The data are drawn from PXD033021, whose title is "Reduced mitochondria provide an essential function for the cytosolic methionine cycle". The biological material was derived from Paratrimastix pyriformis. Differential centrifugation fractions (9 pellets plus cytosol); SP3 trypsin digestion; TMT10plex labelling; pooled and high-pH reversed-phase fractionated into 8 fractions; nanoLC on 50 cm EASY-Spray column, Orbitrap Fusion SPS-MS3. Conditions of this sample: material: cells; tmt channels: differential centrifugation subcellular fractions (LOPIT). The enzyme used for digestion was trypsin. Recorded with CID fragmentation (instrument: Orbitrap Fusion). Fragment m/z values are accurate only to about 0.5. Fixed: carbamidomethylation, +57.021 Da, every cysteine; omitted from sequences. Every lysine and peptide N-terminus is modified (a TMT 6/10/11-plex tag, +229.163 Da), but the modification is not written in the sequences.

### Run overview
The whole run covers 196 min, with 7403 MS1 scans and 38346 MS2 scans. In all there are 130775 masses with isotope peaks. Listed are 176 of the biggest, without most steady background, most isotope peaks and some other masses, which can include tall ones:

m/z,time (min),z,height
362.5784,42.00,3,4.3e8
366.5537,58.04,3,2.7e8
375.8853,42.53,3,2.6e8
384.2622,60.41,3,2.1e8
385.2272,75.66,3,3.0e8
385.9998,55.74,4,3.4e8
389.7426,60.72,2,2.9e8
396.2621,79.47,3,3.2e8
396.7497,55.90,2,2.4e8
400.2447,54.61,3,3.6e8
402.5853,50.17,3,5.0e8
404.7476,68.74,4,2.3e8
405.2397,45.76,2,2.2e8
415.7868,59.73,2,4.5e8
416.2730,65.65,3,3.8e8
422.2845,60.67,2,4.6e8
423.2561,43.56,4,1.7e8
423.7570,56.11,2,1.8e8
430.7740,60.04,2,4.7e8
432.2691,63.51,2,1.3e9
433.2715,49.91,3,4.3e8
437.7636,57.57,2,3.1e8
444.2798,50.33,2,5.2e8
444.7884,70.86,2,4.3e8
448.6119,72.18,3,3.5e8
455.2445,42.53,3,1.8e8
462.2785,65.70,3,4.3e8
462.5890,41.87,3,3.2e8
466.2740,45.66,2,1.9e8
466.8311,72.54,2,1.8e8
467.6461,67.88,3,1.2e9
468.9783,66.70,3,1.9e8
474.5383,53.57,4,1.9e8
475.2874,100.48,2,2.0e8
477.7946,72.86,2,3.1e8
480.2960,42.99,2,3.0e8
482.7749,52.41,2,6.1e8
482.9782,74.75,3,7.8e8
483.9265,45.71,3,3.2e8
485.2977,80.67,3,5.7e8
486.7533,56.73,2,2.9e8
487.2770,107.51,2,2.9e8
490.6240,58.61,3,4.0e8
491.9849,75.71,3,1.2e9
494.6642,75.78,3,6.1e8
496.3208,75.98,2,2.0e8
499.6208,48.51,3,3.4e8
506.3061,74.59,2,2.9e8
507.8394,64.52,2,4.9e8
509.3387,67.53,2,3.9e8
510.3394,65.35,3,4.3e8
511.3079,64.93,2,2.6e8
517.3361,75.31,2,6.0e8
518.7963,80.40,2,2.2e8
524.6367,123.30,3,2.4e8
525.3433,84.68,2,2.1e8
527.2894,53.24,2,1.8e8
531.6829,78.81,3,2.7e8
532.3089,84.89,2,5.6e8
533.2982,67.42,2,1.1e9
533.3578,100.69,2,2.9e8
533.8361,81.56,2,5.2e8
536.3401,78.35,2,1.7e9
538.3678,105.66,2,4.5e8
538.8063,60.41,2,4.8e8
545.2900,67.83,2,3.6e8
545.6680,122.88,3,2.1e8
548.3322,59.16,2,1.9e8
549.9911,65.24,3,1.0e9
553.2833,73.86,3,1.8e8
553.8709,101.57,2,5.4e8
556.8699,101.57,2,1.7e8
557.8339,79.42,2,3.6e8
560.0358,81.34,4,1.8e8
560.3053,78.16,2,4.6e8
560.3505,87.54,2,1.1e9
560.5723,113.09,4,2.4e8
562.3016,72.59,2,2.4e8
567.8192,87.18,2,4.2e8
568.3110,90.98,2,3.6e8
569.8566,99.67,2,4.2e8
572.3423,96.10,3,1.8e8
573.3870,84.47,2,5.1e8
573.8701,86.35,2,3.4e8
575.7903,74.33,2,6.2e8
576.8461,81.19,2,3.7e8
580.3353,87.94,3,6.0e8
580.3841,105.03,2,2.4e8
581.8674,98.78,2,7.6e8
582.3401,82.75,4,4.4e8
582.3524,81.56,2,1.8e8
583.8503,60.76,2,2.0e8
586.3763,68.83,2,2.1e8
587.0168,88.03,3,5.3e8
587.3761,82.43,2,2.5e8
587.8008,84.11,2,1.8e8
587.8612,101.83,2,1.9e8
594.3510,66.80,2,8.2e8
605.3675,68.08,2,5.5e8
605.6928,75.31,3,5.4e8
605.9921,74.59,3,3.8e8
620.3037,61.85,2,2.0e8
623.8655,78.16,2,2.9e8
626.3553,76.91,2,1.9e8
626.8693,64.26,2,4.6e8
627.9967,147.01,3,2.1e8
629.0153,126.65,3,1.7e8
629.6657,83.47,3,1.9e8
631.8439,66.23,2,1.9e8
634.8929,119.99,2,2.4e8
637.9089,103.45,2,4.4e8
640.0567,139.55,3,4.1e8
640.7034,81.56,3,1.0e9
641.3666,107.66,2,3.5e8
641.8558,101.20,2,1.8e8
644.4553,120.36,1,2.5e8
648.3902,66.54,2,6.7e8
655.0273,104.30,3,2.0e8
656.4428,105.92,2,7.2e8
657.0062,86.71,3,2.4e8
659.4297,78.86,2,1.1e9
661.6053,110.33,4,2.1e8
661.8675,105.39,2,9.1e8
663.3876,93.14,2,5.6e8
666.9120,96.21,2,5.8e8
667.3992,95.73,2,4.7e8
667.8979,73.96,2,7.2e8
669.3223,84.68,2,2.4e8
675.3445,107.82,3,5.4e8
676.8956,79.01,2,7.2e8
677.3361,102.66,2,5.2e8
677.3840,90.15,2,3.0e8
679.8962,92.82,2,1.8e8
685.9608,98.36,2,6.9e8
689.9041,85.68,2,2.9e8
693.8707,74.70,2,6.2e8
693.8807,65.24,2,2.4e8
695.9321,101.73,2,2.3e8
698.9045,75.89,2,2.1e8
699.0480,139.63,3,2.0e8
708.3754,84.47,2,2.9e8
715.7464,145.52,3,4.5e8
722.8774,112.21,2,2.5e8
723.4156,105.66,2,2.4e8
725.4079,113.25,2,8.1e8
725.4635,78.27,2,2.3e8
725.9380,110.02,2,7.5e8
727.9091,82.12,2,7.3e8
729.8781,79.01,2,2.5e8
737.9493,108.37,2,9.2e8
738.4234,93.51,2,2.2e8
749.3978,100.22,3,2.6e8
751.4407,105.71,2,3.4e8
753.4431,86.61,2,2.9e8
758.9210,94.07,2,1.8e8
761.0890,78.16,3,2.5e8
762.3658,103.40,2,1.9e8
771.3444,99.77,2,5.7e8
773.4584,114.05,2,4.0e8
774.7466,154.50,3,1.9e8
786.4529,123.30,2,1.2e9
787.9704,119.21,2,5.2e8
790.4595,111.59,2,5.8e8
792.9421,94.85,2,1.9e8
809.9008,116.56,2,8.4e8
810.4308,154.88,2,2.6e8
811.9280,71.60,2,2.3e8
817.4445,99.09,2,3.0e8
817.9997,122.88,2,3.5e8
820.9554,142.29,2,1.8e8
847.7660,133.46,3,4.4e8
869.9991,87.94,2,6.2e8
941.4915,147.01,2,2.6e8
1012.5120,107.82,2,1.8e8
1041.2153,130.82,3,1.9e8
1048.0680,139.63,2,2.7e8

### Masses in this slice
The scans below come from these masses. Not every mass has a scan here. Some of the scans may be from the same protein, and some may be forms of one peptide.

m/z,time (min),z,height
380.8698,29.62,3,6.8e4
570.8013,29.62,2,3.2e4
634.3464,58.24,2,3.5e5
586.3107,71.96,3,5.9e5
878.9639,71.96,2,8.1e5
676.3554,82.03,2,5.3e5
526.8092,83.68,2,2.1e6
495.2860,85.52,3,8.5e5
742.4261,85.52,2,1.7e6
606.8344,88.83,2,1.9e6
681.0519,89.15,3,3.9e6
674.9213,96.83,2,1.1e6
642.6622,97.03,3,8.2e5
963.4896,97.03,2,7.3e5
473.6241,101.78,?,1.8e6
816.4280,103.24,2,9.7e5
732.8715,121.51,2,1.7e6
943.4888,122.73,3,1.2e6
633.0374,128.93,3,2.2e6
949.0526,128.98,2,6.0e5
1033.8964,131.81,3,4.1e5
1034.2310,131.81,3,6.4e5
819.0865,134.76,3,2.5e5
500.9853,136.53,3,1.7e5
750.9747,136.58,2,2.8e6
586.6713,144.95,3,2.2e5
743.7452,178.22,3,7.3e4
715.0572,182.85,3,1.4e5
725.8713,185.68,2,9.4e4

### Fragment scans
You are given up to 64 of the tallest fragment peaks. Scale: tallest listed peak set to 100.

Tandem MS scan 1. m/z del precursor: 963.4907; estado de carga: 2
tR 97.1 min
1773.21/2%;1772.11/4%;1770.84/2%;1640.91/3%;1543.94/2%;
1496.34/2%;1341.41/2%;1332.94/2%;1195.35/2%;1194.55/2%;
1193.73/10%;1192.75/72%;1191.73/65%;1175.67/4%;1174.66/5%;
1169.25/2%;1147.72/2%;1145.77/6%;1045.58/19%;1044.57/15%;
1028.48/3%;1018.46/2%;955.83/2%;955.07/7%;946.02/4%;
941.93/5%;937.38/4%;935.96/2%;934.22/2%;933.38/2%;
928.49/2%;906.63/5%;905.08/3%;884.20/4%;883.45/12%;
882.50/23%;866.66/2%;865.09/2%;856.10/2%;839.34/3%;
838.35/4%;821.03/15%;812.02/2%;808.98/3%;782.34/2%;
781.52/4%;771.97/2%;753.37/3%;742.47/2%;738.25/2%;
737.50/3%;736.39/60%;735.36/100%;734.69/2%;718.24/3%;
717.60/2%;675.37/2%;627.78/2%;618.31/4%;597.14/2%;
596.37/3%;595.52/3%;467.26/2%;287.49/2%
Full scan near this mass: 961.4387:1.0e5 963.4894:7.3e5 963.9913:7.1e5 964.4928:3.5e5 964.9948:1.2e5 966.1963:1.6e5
Putative peptide: GPPNWTPPDPATYQR
Reliability: strong
Protein: CCR4-NOT transcription complex subunit 1 (PAPYR_2662, A0ABQ8UNT2)
Interpreted peaks: b4+ (595.52); y6+ (735.36); y6+ isotope (736.39); a5+ (753.37); y13++ (771.97); b5+ (781.52); b5+ isotope (782.34); b6+ (882.50); b6+ isotope (883.45); y9+ (1044.57); y10+ (1145.77); b9-NH3+ (1174.66); b9-NH3+ isotope (1175.67); b9+ (1191.73)

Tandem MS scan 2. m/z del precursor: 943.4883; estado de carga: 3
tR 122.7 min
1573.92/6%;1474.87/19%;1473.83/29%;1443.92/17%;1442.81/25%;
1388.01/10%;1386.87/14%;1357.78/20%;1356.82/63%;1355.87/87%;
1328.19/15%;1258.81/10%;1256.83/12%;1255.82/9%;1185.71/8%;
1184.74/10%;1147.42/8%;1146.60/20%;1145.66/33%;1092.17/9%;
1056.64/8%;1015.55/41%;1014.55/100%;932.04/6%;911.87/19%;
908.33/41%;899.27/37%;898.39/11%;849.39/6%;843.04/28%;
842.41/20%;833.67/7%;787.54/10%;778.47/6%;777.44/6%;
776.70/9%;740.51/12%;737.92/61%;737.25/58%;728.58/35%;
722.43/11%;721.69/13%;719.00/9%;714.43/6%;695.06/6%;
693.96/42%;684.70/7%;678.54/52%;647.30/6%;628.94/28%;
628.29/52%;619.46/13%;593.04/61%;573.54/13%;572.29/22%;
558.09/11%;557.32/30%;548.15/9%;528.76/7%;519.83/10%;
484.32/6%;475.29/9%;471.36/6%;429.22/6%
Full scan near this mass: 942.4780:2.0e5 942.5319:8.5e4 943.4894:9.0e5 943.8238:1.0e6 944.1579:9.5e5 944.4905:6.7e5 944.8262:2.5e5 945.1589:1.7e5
Putative peptide: LQTPAGTSAGAAMSPIMPAQATEELR
Reliability: very strong
Protein: CCR4-NOT transcription complex subunit 1 (PAPYR_2662, A0ABQ8UNT2)
Interpreted peaks: b2+ (471.36); b3+ (572.29); b11++ (593.04); y5+ (647.30); y12++ (678.54); b13++ (693.96); b14-H2O++ (728.58); b14++ (737.25); b5+ (740.51); y14-H2O++ (778.47); y14++ (787.54); b16-H2O++ (833.67); b16++ (842.41); b17-H2O++ (899.27); b17++ (908.33); y9+ (1014.55); y9+ isotope (1015.55); b9+ (1056.64); y10+ (1145.66); y10+ isotope (1146.60); b11+ (1184.74); b11+ isotope (1185.71); b12+ (1255.82); y11+ (1258.81); y12+ (1355.87); y12+ isotope (1356.82); b13+ (1386.87); b13+ isotope (1388.01); y13+ (1442.81); y13+ isotope (1443.92); b14+ (1473.83); b14+ isotope (1474.87); y14+ (1573.92)

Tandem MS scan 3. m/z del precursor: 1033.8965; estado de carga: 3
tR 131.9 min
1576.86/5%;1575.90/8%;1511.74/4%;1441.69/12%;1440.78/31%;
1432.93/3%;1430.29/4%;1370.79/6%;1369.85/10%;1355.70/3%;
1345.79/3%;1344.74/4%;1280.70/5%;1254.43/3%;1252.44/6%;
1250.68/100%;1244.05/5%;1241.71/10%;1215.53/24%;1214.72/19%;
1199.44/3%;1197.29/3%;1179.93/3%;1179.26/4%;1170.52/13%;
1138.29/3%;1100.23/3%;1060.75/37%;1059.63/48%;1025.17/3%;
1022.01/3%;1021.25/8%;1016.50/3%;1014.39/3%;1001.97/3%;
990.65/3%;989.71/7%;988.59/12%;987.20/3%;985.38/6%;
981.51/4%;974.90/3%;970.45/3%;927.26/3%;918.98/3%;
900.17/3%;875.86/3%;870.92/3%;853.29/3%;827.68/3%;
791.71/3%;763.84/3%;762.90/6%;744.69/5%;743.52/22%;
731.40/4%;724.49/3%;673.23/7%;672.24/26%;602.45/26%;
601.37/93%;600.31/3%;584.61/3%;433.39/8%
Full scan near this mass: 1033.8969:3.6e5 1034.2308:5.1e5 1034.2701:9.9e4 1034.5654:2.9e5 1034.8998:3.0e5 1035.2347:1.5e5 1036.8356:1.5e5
Putative peptide: LQLFGSLAPSTSSGPPAASAESAAAPAGK
Reliability: strong
Protein: CCR4-NOT transcription complex subunit 1 (PAPYR_2662, A0ABQ8UNT2)
Interpreted peaks: y2+ (433.39); y4+ (601.37); y4+ isotope (602.45); y5+ (672.24); y5+ isotope (673.23); b4+ (731.40); y6+ (743.52); y6+ isotope (744.69); y15++ (762.90); b7+ (988.59); b7+ isotope (989.71); y21++ (1021.25); b8+ (1059.63); b8+ isotope (1060.75); b21++ (1100.23); b23++ (1179.26); b24++ (1214.72); b11+ (1344.74); b11+ isotope (1345.79); b14+ (1575.90); b14+ isotope (1576.86)

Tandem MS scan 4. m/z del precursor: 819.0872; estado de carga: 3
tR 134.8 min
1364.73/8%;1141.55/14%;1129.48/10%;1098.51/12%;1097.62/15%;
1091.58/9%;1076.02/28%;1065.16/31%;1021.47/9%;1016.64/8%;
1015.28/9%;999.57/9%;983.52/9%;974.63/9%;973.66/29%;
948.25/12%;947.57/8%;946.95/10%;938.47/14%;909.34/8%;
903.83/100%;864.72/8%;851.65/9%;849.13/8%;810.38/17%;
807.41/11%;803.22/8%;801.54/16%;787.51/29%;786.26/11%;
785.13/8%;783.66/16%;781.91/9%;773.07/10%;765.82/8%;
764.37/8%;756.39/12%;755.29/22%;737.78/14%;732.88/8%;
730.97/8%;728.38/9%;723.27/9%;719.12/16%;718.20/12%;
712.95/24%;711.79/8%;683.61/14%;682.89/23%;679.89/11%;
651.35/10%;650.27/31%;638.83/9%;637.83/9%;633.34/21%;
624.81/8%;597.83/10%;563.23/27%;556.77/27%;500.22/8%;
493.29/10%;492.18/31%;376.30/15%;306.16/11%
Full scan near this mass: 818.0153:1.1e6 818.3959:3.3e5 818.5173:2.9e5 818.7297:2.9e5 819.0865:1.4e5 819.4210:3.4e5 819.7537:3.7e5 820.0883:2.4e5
Putative peptide: unknown

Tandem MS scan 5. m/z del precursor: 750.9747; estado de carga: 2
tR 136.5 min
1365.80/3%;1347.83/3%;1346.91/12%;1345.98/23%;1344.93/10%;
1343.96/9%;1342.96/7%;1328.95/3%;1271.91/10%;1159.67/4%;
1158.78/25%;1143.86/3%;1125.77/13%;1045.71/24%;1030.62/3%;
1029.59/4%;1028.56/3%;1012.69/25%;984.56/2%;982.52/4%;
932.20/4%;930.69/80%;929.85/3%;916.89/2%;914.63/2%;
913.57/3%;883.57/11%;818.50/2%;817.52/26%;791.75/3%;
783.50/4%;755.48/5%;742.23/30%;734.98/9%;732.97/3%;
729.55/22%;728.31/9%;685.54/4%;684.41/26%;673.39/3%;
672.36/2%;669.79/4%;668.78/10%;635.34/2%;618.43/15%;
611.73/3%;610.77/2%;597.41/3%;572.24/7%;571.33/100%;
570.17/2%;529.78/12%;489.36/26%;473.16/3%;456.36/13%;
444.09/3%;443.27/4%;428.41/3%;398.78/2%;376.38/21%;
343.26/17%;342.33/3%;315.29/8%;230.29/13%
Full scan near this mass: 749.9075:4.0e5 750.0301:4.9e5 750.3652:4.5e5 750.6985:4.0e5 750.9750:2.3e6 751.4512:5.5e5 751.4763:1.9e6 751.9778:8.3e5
Putative peptide: LLDLAQELK
Reliability: very strong
Protein: CCR4-NOT transcription complex subunit 1 (PAPYR_2662, A0ABQ8UNT2)
Interpreted peaks: a1+ (315.29); b1+ (343.26); y1+ (376.38); a2+ (428.41); b2+ (456.36); y2+ (489.36); b3+ (571.33); b3+ isotope (572.24); y3+ (618.43); b4+ (684.41); b4+ isotope (685.54); y4-NH3+ (729.55); precursor-H2O++ (742.23); b5+ (755.48); y5+ (817.52); y5+ isotope (818.50); b6+ (883.57); y6-NH3+ (913.57); y6+ (930.69); a7+ (984.56); b7+ (1012.69); y7-NH3+ (1028.56); y7+ (1045.71); b8+ (1125.77); y8+ (1158.78); y8+ isotope (1159.67)

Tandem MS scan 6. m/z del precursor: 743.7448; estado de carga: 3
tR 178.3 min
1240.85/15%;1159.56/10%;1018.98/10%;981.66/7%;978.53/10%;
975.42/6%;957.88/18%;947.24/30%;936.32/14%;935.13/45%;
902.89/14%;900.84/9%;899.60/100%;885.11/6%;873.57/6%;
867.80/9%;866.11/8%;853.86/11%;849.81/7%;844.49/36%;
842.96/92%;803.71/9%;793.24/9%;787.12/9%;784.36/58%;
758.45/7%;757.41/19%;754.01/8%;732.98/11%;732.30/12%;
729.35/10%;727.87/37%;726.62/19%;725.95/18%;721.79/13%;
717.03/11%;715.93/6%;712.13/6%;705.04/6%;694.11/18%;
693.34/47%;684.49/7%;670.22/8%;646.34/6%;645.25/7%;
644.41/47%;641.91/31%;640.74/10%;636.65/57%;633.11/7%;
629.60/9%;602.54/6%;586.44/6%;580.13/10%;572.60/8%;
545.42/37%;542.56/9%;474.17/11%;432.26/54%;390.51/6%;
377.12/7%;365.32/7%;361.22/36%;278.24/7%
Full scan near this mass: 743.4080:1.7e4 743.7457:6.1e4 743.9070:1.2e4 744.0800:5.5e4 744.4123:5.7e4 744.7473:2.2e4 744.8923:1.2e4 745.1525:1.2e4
Putative peptide: M(ox)PLEACPDLLSLVLASVR
Reliability: very strong
Protein: CCR4-NOT transcription complex subunit 1 (PAPYR_2662, A0ABQ8UNT2)
Interpreted peaks: y3+ (361.22); b1+ (377.12); y4+ (432.26); b2+ (474.17); y5+ (545.42); y12-H2O++ (633.11); b9++ (636.65); y12++ (641.91); y6+ (644.41); y6+ isotope (645.25); b10-H2O++ (684.49); b10++ (693.34); y13++ (721.79); b11-H2O++ (727.87); y7+ or y14++ (757.41); b12-H2O++ (784.36); b12++ (793.24); b13++ (842.96); y8+ (844.49); b14++ (899.60); b15++ (935.13); b6+ (947.24); b16++ (978.53); b17-H2O++ (1018.98); b8+ (1159.56)

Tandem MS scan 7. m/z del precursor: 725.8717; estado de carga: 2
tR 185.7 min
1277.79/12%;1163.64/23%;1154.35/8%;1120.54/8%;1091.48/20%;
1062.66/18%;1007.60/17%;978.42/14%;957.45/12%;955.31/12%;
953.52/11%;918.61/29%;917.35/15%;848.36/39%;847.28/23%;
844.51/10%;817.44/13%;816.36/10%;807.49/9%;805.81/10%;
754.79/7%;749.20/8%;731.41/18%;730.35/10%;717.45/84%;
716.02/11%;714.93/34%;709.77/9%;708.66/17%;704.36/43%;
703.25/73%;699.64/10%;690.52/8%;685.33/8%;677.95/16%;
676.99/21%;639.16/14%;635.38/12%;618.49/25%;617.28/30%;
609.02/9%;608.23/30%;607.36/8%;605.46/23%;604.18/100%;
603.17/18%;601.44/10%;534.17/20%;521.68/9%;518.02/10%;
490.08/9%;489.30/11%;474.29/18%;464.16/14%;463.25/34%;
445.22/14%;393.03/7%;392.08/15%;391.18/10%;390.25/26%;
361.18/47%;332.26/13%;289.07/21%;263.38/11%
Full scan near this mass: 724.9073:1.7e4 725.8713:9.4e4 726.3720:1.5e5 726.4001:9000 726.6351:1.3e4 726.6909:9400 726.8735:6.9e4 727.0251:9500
Putative peptide: unassigned

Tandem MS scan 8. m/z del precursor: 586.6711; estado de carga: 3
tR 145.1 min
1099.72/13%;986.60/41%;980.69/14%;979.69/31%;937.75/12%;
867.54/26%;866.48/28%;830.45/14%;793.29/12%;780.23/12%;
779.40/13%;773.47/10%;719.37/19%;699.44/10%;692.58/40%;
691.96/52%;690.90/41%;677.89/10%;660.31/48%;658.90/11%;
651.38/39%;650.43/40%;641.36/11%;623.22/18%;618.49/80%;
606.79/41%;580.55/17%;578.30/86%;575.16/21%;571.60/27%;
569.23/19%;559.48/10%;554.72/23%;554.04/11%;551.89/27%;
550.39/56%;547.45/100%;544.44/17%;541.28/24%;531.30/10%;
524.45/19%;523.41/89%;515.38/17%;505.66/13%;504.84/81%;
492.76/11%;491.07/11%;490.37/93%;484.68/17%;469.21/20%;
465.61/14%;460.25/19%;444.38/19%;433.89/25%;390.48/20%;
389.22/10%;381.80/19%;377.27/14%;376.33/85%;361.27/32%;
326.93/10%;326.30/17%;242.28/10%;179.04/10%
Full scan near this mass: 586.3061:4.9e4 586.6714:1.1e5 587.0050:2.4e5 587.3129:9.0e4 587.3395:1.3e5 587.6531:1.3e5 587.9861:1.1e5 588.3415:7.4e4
Putative peptide: VDFQFLQQFK
Reliability: very strong
Protein: CCR4-NOT transcription complex subunit 1 (PAPYR_2662, A0ABQ8UNT2)
Interpreted peaks: y3++ (326.30); y1+ (376.33); y1+ isotope (377.27); y4++ (390.48); b5++ (433.89); b2+ (444.38); b6++ (490.37); y2+ (523.41); y2+ isotope (524.45); b8++ (618.49); b9++ (691.96); b4+ (719.37); y4+ (779.40); b5+ (866.48); b6+ (979.69); b6+ isotope (980.69)

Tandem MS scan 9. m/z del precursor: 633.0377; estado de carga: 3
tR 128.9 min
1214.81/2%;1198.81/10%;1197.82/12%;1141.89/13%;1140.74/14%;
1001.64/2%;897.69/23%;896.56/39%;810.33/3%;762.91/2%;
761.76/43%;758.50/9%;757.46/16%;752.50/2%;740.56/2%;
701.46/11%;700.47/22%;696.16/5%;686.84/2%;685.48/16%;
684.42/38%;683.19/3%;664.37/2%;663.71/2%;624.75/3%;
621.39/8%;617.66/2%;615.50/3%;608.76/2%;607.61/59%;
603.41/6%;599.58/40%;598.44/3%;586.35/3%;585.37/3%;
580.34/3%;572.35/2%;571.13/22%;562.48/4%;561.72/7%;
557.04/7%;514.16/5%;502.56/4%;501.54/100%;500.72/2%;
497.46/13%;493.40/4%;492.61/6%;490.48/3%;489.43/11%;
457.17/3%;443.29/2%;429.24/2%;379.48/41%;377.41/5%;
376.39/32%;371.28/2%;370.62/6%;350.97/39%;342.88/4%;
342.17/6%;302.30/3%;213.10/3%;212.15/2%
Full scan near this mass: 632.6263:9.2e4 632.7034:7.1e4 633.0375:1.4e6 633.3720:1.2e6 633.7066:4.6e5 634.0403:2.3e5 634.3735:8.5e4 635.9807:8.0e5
Putative peptide: NVQLPDPFGPNLK
Reliability: very strong
Protein: CCR4-NOT transcription complex subunit 1 (PAPYR_2662, A0ABQ8UNT2)
Interpreted peaks: y3++ (302.30); y4++ (350.97); y1+ (376.39); y1+ isotope (377.41); y5++ (379.48); b2+ (443.29); y2+ (489.43); y2+ isotope (490.48); b7++ (497.46); y7++ (501.54); b8++ (571.13); b9++ (599.58); y3+ (603.41); y9++ (607.61); b4+ (684.42); b4+ isotope (685.48); y4+ (700.47); y4+ isotope (701.46); y5-NH3+ (740.56); y5+ (757.46); y5+ isotope (758.50); b12++ (761.76); b6+ (896.56); b6+ isotope (897.69); y7+ (1001.64); b8+ (1140.74); b9+ (1197.82); b9+ isotope (1198.81)

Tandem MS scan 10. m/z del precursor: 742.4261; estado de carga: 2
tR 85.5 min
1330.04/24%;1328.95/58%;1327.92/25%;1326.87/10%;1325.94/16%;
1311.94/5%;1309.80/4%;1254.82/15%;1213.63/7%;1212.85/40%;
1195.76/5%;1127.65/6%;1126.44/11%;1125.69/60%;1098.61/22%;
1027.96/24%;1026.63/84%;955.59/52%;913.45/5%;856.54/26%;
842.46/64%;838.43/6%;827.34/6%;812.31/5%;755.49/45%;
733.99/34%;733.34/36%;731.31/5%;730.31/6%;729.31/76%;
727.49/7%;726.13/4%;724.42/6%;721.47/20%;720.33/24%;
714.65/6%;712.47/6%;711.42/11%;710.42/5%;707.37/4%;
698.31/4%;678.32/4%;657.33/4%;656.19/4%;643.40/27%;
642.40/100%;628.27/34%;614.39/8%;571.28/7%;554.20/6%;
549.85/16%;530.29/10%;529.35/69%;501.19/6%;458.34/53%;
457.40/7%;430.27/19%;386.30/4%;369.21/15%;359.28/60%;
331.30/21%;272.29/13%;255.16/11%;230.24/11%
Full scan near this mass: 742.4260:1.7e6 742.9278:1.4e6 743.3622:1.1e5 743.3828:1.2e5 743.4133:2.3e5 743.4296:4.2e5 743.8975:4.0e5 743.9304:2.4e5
Putative peptide: EVALLTGNANPR
Reliability: very strong
Protein: CCR4-NOT transcription complex subunit 1 (PAPYR_2662, A0ABQ8UNT2)
Interpreted peaks: y2-NH3+ (255.16); y2+ (272.29); a1+ (331.30); b1+ (359.28); y3-NH3+ (369.21); y3+ (386.30); a2+ (430.27); y4+ (457.40); b2+ (458.34); b3+ (529.35); b3+ isotope (530.29); y5+ (571.28); a4+ (614.39); y6+ (628.27); b4+ (642.40); b4+ isotope (643.40); y7-H2O+ (711.42); y7-H2O+ isotope (712.47); a5+ (727.49); y7+ (729.31); y7+ isotope (730.31); precursor-H2O++ (733.34); b5+ (755.49); b6-H2O+ (838.43); y8+ (842.46); b6+ (856.54); b7+ (913.45); y9+ (955.59); y10+ (1026.63); b9+ (1098.61); y11+ (1125.69); b10-NH3+ (1195.76); b10+ (1212.85); b11+ (1309.80)

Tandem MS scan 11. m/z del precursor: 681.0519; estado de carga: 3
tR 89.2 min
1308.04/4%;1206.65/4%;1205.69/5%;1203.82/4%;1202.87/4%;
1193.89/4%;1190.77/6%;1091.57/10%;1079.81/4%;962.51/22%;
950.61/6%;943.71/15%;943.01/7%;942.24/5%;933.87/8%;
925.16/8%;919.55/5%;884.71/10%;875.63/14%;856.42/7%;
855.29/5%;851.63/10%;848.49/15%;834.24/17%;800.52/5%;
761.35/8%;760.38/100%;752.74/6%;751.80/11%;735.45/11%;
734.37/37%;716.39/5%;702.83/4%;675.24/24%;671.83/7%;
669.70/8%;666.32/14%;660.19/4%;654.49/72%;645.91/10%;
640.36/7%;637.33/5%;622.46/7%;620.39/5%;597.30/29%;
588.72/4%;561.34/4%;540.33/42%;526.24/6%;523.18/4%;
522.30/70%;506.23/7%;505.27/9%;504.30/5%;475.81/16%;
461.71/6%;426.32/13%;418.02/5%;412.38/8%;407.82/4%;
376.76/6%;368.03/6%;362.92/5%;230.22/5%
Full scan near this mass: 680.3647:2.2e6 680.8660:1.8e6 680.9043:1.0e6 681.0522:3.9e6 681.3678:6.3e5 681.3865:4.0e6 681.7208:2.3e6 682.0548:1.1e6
Putative peptide: GRPVLVVENNPDFTVR
Reliability: very strong
Protein: CCR4-NOT transcription complex subunit 1 (PAPYR_2662, A0ABQ8UNT2)
Interpreted peaks: b5++ (376.76); b2-NH3+ or b6++ (426.32); b7++ (475.81); y4-H2O+ (504.30); y4-NH3+ (505.27); y4+ (522.30); y4+ isotope (523.18); b3+ or b8++ (540.33); b9++ (597.30); y5-NH3+ (620.39); b4-NH3+ (622.46); y5+ (637.33); b10++ (654.49); precursor-H2O+++ (675.24); y6-H2O+ (716.39); y6+ (734.37); y6+ isotope (735.45); b12++ (760.38); b13++ (834.24); y7+ (848.49); b6+ (851.63); b14-H2O++ (875.63); b14++ (884.71); b7+ (950.61); y8+ (962.51); b8+ (1079.81); y9+ (1091.57); b9+ (1193.89)

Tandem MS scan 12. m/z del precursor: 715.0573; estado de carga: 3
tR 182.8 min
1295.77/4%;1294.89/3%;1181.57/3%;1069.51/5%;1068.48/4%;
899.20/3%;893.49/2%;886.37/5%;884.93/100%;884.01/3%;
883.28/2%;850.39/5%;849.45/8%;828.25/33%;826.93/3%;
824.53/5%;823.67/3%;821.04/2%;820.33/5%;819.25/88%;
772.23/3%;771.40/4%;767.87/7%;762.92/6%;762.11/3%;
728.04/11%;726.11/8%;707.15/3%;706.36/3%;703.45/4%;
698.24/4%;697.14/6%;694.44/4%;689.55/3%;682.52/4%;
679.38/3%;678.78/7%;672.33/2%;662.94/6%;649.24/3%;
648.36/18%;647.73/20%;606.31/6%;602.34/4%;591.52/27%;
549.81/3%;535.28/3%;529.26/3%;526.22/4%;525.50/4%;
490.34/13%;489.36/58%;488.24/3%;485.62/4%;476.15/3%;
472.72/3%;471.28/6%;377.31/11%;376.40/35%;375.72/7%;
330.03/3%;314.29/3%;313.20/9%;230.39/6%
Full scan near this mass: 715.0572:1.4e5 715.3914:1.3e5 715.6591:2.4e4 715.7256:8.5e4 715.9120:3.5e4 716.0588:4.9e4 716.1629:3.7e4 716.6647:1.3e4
Putative peptide: GDSFDMSVLLCSLLK
Reliability: very strong
Protein: Dynein regulatory complex subunit 7 (PAPYR_1089, A0ABQ8UTJ0)
Interpreted peaks: y1+ (376.40); y1+ isotope (377.31); y2+ or b3+ (489.36); b9++ (591.52); y3+ (602.34); b10++ (647.73); y4+ (689.55); y10++ (697.14); b11++ (728.04); b12++ (771.40); b13-H2O++ or y12-H2O++ (819.25); y12++ or b13++ (828.25); y5+ (849.45); y5+ isotope (850.39); b14++ (884.93); b8+ (1068.48); b9+ (1181.57); b10+ (1294.89)

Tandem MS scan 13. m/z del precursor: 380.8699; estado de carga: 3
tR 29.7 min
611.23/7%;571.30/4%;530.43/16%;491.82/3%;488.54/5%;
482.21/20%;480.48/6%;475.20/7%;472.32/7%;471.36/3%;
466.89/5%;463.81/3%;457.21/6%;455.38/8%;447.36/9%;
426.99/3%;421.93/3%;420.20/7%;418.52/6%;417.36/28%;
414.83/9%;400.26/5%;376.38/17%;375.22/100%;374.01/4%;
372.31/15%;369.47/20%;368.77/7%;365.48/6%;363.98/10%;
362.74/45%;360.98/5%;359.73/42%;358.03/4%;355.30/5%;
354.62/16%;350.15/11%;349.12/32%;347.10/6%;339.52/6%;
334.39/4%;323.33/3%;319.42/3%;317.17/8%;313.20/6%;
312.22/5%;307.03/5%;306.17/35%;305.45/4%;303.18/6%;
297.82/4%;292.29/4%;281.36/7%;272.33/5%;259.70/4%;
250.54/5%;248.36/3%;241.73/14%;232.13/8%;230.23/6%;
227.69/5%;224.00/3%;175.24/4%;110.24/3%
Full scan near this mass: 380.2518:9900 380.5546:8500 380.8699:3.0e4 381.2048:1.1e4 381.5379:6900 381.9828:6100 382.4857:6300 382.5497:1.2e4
Putative peptide: DHELNAGR
Reliability: very strong
Protein: CCR4-NOT transcription complex subunit 1 (PAPYR_2662, A0ABQ8UNT2)
Interpreted peaks: y1+ (175.24); y2+ (232.13); b2++ (241.73); y3+ (303.18); b3++ (306.17); b4++ (362.74); precursor-H2O+++ (375.22); y4+ (417.36); y4+ isotope (418.52); b6++ (455.38); b2+ (482.21); y5+ (530.43); b3+ (611.23)

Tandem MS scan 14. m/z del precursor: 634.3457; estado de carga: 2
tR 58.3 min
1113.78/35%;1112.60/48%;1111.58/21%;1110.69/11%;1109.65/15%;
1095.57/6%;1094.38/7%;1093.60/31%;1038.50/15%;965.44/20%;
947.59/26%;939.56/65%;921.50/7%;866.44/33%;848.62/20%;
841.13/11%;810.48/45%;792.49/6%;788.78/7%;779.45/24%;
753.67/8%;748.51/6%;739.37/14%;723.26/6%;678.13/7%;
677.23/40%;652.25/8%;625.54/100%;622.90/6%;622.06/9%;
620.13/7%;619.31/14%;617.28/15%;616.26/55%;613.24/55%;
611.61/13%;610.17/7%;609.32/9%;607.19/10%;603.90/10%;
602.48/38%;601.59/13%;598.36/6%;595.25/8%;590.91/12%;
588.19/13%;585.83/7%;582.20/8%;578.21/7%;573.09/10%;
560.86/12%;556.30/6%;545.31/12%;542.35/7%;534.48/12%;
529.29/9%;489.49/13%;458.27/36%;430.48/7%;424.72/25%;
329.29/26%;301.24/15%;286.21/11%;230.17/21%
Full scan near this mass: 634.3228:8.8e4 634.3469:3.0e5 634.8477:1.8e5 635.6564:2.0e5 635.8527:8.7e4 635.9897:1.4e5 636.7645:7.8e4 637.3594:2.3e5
Putative peptide: VESAYSVQR
Reliability: very strong
Protein: DNA polymerase theta (PAPYR_6941, A0ABQ8UJX0)
Interpreted peaks: y2-NH3+ (286.21); a1+ (301.24); b1+ (329.29); b2+ (458.27); b3+ (545.31); b4-H2O+ (598.36); b4+ (616.26); b4+ isotope (617.28); precursor-H2O++ (625.54); y5+ (652.25); y6+ (723.26); b5+ (779.45); y7-H2O+ (792.49); y7+ (810.48); b6+ (866.44); y8-H2O+ (921.50); y8+ (939.56); b7-H2O+ (947.59); b7+ (965.44); b8+ (1093.60)

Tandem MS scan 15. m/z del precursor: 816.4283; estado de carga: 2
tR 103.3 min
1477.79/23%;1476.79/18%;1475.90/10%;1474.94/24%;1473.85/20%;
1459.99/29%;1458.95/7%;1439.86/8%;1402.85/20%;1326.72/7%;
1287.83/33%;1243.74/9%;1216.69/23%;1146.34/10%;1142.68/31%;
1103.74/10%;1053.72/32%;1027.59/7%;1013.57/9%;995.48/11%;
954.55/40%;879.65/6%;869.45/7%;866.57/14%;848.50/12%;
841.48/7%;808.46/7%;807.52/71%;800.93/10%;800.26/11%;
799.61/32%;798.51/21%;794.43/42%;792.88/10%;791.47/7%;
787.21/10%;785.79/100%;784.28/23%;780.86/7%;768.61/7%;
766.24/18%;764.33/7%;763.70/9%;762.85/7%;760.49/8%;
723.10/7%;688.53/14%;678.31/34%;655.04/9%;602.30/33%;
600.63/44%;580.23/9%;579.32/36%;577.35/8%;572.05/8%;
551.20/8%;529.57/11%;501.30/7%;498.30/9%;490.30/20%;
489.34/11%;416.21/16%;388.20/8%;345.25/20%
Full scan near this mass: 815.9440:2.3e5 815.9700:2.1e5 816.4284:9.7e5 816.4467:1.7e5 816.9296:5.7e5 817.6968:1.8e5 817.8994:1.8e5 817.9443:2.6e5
Putative peptide: DAYVSTFETTIR
Reliability: very strong
Protein: alpha-1,2-Mannosidase (PAPYR_5168, A0ABQ8UN36)
Interpreted peaks: b1+ (345.25); a2+ (388.20); b2+ (416.21); y4+ (490.30); a3+ (551.20); b3+ (579.32); b3+ isotope (580.23); b4+ (678.31); y6+ (766.24); precursor-H2O++ (807.52); b6-H2O+ (848.50); b6+ (866.57); y8+ (954.55); b7-H2O+ (995.48); b7+ (1013.57); y9+ (1053.72); b8+ (1142.68); y10+ (1216.69); b9+ (1243.74); y11+ (1287.83); b10-H2O+ (1326.72); b11-H2O+ (1439.86)

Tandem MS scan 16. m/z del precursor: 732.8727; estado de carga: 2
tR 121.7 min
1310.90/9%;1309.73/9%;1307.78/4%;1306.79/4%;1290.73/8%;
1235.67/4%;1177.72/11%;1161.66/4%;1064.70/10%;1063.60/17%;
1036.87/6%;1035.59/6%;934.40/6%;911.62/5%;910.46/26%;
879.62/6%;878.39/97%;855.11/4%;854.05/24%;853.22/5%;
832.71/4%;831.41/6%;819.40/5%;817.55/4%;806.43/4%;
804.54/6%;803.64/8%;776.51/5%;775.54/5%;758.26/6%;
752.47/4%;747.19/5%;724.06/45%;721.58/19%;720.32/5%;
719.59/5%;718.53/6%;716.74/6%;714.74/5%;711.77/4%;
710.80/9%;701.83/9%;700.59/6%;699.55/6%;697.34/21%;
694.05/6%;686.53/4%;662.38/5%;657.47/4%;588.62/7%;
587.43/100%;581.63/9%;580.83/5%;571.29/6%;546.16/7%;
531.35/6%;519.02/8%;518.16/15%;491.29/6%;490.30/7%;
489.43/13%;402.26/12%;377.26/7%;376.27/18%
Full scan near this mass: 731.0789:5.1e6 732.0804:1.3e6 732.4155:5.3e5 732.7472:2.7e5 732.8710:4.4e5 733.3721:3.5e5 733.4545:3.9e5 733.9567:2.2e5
Putative peptide: GDEMTDWLIR
Reliability: very strong
Protein: CCR4-NOT transcription complex subunit 1 (PAPYR_2662, A0ABQ8UNT2)
Interpreted peaks: b2+ (402.26); b3+ (531.35); y4+ (587.43); y4+ isotope (588.62); b4+ (662.38); precursor-H2O++ (724.06); y6+ (803.64); b6+ (878.39); y8+ (1063.60); y8+ isotope (1064.70); y9-NH3+ (1161.66); b8+ (1177.72); b9+ (1290.73)

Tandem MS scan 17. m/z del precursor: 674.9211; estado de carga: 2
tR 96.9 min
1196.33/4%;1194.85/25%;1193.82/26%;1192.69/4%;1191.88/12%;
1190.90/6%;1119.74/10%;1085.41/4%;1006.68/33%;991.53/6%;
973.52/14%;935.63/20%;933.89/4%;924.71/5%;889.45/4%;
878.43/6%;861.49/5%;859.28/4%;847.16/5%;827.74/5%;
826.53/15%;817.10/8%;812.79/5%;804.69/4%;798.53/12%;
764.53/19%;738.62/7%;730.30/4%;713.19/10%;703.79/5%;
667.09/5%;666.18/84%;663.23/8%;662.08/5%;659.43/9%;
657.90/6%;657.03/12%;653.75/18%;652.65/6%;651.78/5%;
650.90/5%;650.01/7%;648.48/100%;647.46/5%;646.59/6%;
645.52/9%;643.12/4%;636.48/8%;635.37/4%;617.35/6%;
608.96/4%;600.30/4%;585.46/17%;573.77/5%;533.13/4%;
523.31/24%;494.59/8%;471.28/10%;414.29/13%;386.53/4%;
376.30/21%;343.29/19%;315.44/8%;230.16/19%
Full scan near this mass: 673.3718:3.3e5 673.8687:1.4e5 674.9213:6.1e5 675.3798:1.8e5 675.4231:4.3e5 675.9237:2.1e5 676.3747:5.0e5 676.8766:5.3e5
Putative peptide: LAGNQLFK
Reliability: very strong
Protein: Deoxyribonuclease II family protein (PAPYR_2179, A0ABQ8UXV4)
Interpreted peaks: a1+ (315.44); b1+ (343.29); y1+ (376.30); b2+ (414.29); b3+ (471.28); y2+ (523.31); b4+ (585.46); y3+ (636.48); precursor-H2O++ (666.18); b5+ (713.19); y4+ (764.53); a6+ (798.53); b6+ (826.53); y5-NH3+ (861.49); y5+ (878.43); y6+ (935.63); b7+ (973.52); y7+ (1006.68)

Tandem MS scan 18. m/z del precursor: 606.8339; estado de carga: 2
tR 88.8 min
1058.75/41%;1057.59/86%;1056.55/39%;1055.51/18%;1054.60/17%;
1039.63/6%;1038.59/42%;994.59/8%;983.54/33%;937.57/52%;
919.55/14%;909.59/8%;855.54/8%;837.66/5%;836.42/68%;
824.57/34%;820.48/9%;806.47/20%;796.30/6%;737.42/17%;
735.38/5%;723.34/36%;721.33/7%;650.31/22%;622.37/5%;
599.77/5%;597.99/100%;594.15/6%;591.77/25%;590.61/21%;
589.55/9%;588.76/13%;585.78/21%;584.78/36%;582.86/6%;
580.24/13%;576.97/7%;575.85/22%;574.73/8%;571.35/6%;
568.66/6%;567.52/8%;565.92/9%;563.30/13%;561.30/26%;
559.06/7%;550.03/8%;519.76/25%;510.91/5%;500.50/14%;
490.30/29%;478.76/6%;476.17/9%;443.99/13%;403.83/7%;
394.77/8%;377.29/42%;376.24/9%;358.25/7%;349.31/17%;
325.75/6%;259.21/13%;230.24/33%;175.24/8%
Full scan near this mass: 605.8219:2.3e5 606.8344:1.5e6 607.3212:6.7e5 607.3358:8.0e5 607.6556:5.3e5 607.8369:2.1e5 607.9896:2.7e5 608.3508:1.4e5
Putative peptide: FLCSSLTR
Reliability: very strong
Protein: CCR4-NOT transcription complex subunit 1 (PAPYR_2662, A0ABQ8UNT2)
Interpreted peaks: y1+ (175.24); y2-NH3+ (259.21); a1+ (349.31); b1+ (377.29); y4+ (476.17); b2+ (490.30); y5+ (563.30); precursor-H2O++ (597.99); a3+ (622.37); b3+ (650.31); y6+ (723.34); b4+ (737.42); b5-H2O+ (806.47); b5+ (824.57); y7+ (836.42); a6+ (909.59); b6-H2O+ (919.55); b6+ (937.57); b7+ (1038.59); b7+ isotope (1039.63)

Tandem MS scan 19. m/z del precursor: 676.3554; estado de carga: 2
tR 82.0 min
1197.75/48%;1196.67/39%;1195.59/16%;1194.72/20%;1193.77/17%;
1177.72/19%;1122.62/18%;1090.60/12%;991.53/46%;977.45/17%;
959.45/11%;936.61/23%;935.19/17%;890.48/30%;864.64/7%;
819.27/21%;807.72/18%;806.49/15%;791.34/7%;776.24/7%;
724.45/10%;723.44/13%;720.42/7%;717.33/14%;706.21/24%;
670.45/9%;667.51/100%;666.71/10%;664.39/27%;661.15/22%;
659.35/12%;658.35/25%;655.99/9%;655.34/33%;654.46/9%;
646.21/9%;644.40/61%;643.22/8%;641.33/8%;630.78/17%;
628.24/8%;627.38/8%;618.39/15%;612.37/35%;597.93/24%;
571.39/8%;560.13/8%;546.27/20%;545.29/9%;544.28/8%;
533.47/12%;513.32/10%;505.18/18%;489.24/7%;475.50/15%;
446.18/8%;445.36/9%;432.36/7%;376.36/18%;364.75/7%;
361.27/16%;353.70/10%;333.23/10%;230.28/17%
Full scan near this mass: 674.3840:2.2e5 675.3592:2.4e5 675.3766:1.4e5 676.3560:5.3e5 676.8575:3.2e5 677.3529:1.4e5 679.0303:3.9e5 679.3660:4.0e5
Putative peptide: MGQCLASLSR
Reliability: very strong
Protein: Deoxyribonuclease II family protein (PAPYR_2179, A0ABQ8UXV4)
Interpreted peaks: a1+ (333.23); b1+ (361.27); y5+ (533.47); b3+ (546.27); y6+ (646.21); precursor-H2O++ (667.51); b4+ (706.21); a5+ (791.34); y7+ (806.49); b5+ (819.27); b6+ (890.48); b7-H2O+ (959.45); b7+ (977.45); y9+ (991.53); b8+ (1090.60); b9+ (1177.72)

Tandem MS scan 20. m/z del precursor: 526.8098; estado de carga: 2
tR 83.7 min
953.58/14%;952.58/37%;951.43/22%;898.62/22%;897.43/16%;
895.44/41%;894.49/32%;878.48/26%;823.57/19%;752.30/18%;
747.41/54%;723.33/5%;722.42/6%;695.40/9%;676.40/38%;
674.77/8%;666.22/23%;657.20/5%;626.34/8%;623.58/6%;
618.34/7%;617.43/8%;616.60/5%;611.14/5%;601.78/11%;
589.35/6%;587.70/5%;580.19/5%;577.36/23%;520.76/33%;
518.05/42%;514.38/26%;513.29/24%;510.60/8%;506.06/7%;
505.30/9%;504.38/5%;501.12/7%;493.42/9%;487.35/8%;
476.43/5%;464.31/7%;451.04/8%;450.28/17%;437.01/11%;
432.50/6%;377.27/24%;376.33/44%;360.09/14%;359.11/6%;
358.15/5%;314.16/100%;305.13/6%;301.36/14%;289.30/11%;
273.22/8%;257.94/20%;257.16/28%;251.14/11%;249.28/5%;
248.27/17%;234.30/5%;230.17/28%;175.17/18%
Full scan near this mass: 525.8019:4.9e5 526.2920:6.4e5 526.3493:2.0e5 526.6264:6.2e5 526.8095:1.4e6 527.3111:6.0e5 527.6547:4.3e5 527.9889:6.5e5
Putative peptide: AYLVAMR
Reliability: strong
Protein: alpha-1,2-Mannosidase (PAPYR_5168, A0ABQ8UN36)
Interpreted peaks: y1+ (175.17); a1+ (273.22); y3-H2O+ (359.11); y3-NH3+ (360.09); b2+ (464.31); precursor-H2O++ (518.05); b3+ (577.36); y5+ (589.35); b4+ (676.40); b5+ (747.41); y6+ (752.30); b6+ (878.48)

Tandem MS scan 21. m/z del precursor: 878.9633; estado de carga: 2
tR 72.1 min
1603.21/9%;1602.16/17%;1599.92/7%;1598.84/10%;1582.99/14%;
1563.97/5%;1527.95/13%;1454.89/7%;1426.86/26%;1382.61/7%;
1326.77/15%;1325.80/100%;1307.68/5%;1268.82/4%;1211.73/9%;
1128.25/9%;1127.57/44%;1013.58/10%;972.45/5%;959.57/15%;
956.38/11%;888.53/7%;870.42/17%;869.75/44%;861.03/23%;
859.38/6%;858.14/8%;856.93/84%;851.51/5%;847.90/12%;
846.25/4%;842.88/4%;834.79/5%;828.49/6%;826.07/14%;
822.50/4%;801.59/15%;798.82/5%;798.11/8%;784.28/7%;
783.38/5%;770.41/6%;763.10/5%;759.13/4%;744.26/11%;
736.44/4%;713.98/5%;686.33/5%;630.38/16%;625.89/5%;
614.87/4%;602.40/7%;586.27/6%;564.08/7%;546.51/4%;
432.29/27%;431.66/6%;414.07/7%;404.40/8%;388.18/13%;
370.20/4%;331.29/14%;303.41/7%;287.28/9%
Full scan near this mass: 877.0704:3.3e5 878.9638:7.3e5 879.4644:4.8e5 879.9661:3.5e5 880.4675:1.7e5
Putative peptide: TTPTPAASGPTGWQR
Reliability: very strong
Protein: CCR4-NOT transcription complex subunit 1 (PAPYR_2662, A0ABQ8UNT2)
Interpreted peaks: b1+ (331.29); a2+ (404.40); b2+ (432.29); y4+ (546.51); a4+ (602.40); y12++ (614.87); b4+ (630.38); y14++ (713.98); y6+ (744.26); a6+ (770.41); y7-H2O+ (783.38); y7+ (801.59); b7-H2O+ (851.51); y8+ (888.53); b8+ (956.38); y9+ (959.57); b9+ (1013.58); y11+ (1127.57); b11+ (1211.73); b12+ (1268.82); y13-H2O+ (1307.68); y13+ (1325.80); y13+ isotope (1326.77); y14+ (1426.86); b13+ (1454.89); b14+ (1582.99)

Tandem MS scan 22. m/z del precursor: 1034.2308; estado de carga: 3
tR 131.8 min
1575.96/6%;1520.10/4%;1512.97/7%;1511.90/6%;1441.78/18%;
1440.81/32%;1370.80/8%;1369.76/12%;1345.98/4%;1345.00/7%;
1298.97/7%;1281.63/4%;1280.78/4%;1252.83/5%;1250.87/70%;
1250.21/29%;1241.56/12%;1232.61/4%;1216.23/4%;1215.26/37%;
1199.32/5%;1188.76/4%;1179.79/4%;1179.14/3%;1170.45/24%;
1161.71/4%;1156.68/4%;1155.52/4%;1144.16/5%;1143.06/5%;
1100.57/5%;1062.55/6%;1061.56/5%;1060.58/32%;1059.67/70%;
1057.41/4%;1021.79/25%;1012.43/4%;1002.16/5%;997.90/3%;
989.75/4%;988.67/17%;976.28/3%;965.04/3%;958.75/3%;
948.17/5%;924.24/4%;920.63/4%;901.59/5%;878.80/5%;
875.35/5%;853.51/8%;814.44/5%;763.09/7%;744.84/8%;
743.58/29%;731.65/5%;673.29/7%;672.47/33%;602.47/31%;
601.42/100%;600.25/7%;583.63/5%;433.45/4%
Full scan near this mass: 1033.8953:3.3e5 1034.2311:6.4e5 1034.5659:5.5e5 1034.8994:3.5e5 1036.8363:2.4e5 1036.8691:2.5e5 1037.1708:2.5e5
Putative peptide: LQLFGSLAPSTSSGPPAASAESAAAPAGK via the M+1 peak
Reliability: very strong
Protein: CCR4-NOT transcription complex subunit 1 (PAPYR_2662, A0ABQ8UNT2)
Interpreted peaks: y2+ (433.45); y4+ (601.42); y4+ isotope (602.47); y5+ (672.47); y5+ isotope (673.29); b4+ (731.65); y6+ (743.58); y15++ (763.09); y8+ (901.59); b7+ (988.67); b7+ isotope (989.75); b8+ (1059.67); b8+ isotope (1060.58); b23-H2O++ (1170.45); b23++ (1179.14); y11+ (1188.76); b14+ (1575.96)

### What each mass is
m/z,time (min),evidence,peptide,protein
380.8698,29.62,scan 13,DHELNAGR,CCR4-NOT transcription complex subunit 1 (A0ABQ8UNT2)
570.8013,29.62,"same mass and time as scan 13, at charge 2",DHELNAGR,CCR4-NOT transcription complex subunit 1 (A0ABQ8UNT2)
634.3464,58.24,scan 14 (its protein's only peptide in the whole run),VESAYSVQR,DNA polymerase theta (A0ABQ8UJX0) (rests on one peptide)
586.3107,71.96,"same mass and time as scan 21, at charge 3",TTPTPAASGPTGWQR,CCR4-NOT transcription complex subunit 1 (A0ABQ8UNT2)
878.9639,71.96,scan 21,TTPTPAASGPTGWQR,CCR4-NOT transcription complex subunit 1 (A0ABQ8UNT2)
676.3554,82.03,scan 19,MGQCLASLSR,Deoxyribonuclease II family protein (A0ABQ8UXV4)
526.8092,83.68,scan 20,AYLVAMR,"alpha-1,2-Mannosidase (A0ABQ8UN36)"
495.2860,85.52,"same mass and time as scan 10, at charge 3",EVALLTGNANPR,CCR4-NOT transcription complex subunit 1 (A0ABQ8UNT2)
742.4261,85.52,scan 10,EVALLTGNANPR,CCR4-NOT transcription complex subunit 1 (A0ABQ8UNT2)
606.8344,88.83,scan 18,FLCSSLTR,CCR4-NOT transcription complex subunit 1 (A0ABQ8UNT2)
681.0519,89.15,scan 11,GRPVLVVENNPDFTVR,CCR4-NOT transcription complex subunit 1 (A0ABQ8UNT2)
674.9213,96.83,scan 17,LAGNQLFK,Deoxyribonuclease II family protein (A0ABQ8UXV4)
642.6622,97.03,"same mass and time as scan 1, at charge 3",GPPNWTPPDPATYQR,CCR4-NOT transcription complex subunit 1 (A0ABQ8UNT2)
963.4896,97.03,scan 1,GPPNWTPPDPATYQR,CCR4-NOT transcription complex subunit 1 (A0ABQ8UNT2)
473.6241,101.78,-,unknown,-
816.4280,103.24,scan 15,DAYVSTFETTIR,"alpha-1,2-Mannosidase (A0ABQ8UN36)"
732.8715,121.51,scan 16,GDEMTDWLIR,CCR4-NOT transcription complex subunit 1 (A0ABQ8UNT2)
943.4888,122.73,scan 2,LQTPAGTSAGAAMSPIMPAQATEELR,CCR4-NOT transcription complex subunit 1 (A0ABQ8UNT2)
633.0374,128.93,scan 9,NVQLPDPFGPNLK,CCR4-NOT transcription complex subunit 1 (A0ABQ8UNT2)
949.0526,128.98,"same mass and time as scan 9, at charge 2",NVQLPDPFGPNLK,CCR4-NOT transcription complex subunit 1 (A0ABQ8UNT2)
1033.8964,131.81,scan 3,LQLFGSLAPSTSSGPPAASAESAAAPAGK,CCR4-NOT transcription complex subunit 1 (A0ABQ8UNT2)
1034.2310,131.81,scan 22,LQLFGSLAPSTSSGPPAASAESAAAPAGK via the M+1 peak,CCR4-NOT transcription complex subunit 1 (A0ABQ8UNT2)
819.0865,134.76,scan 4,unknown,-
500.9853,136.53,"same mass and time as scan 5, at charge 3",LLDLAQELK,CCR4-NOT transcription complex subunit 1 (A0ABQ8UNT2)
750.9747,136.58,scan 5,LLDLAQELK,CCR4-NOT transcription complex subunit 1 (A0ABQ8UNT2)
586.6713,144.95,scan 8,VDFQFLQQFK,CCR4-NOT transcription complex subunit 1 (A0ABQ8UNT2)
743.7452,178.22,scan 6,M(ox)PLEACPDLLSLVLASVR,CCR4-NOT transcription complex subunit 1 (A0ABQ8UNT2)
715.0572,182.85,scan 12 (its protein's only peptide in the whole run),GDSFDMSVLLCSLLK,Dynein regulatory complex subunit 7 (A0ABQ8UTJ0) (rests on one peptide)
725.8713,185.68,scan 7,unknown,-

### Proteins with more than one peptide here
- Scans 1, 2, 3, 5, 6, 8, 9, 10, 11, 13, 16, 18, 21 and 22: 13 peptides of CCR4-NOT transcription complex subunit 1 (PAPYR_2662, A0ABQ8UNT2). These scans cover residues 23-30, 561-575, 615-632, 716-724, 840-851, 1433-1448, 1454-1482, 2036-2061, 2084-2093, 2100-2109, 2190-2197, 2351-2363 and 2703-2717 of its 2720 residues.
- Scans 15 and 20: 2 peptides of alpha-1,2-Mannosidase (PAPYR_5168, A0ABQ8UN36). These scans cover residues 177-188 and 434-440 of its 472 residues.
- Scans 17 and 19: 2 peptides of Deoxyribonuclease II family protein (PAPYR_2179, A0ABQ8UXV4). These scans cover residues 157-164 and 225-234 of its 633 residues.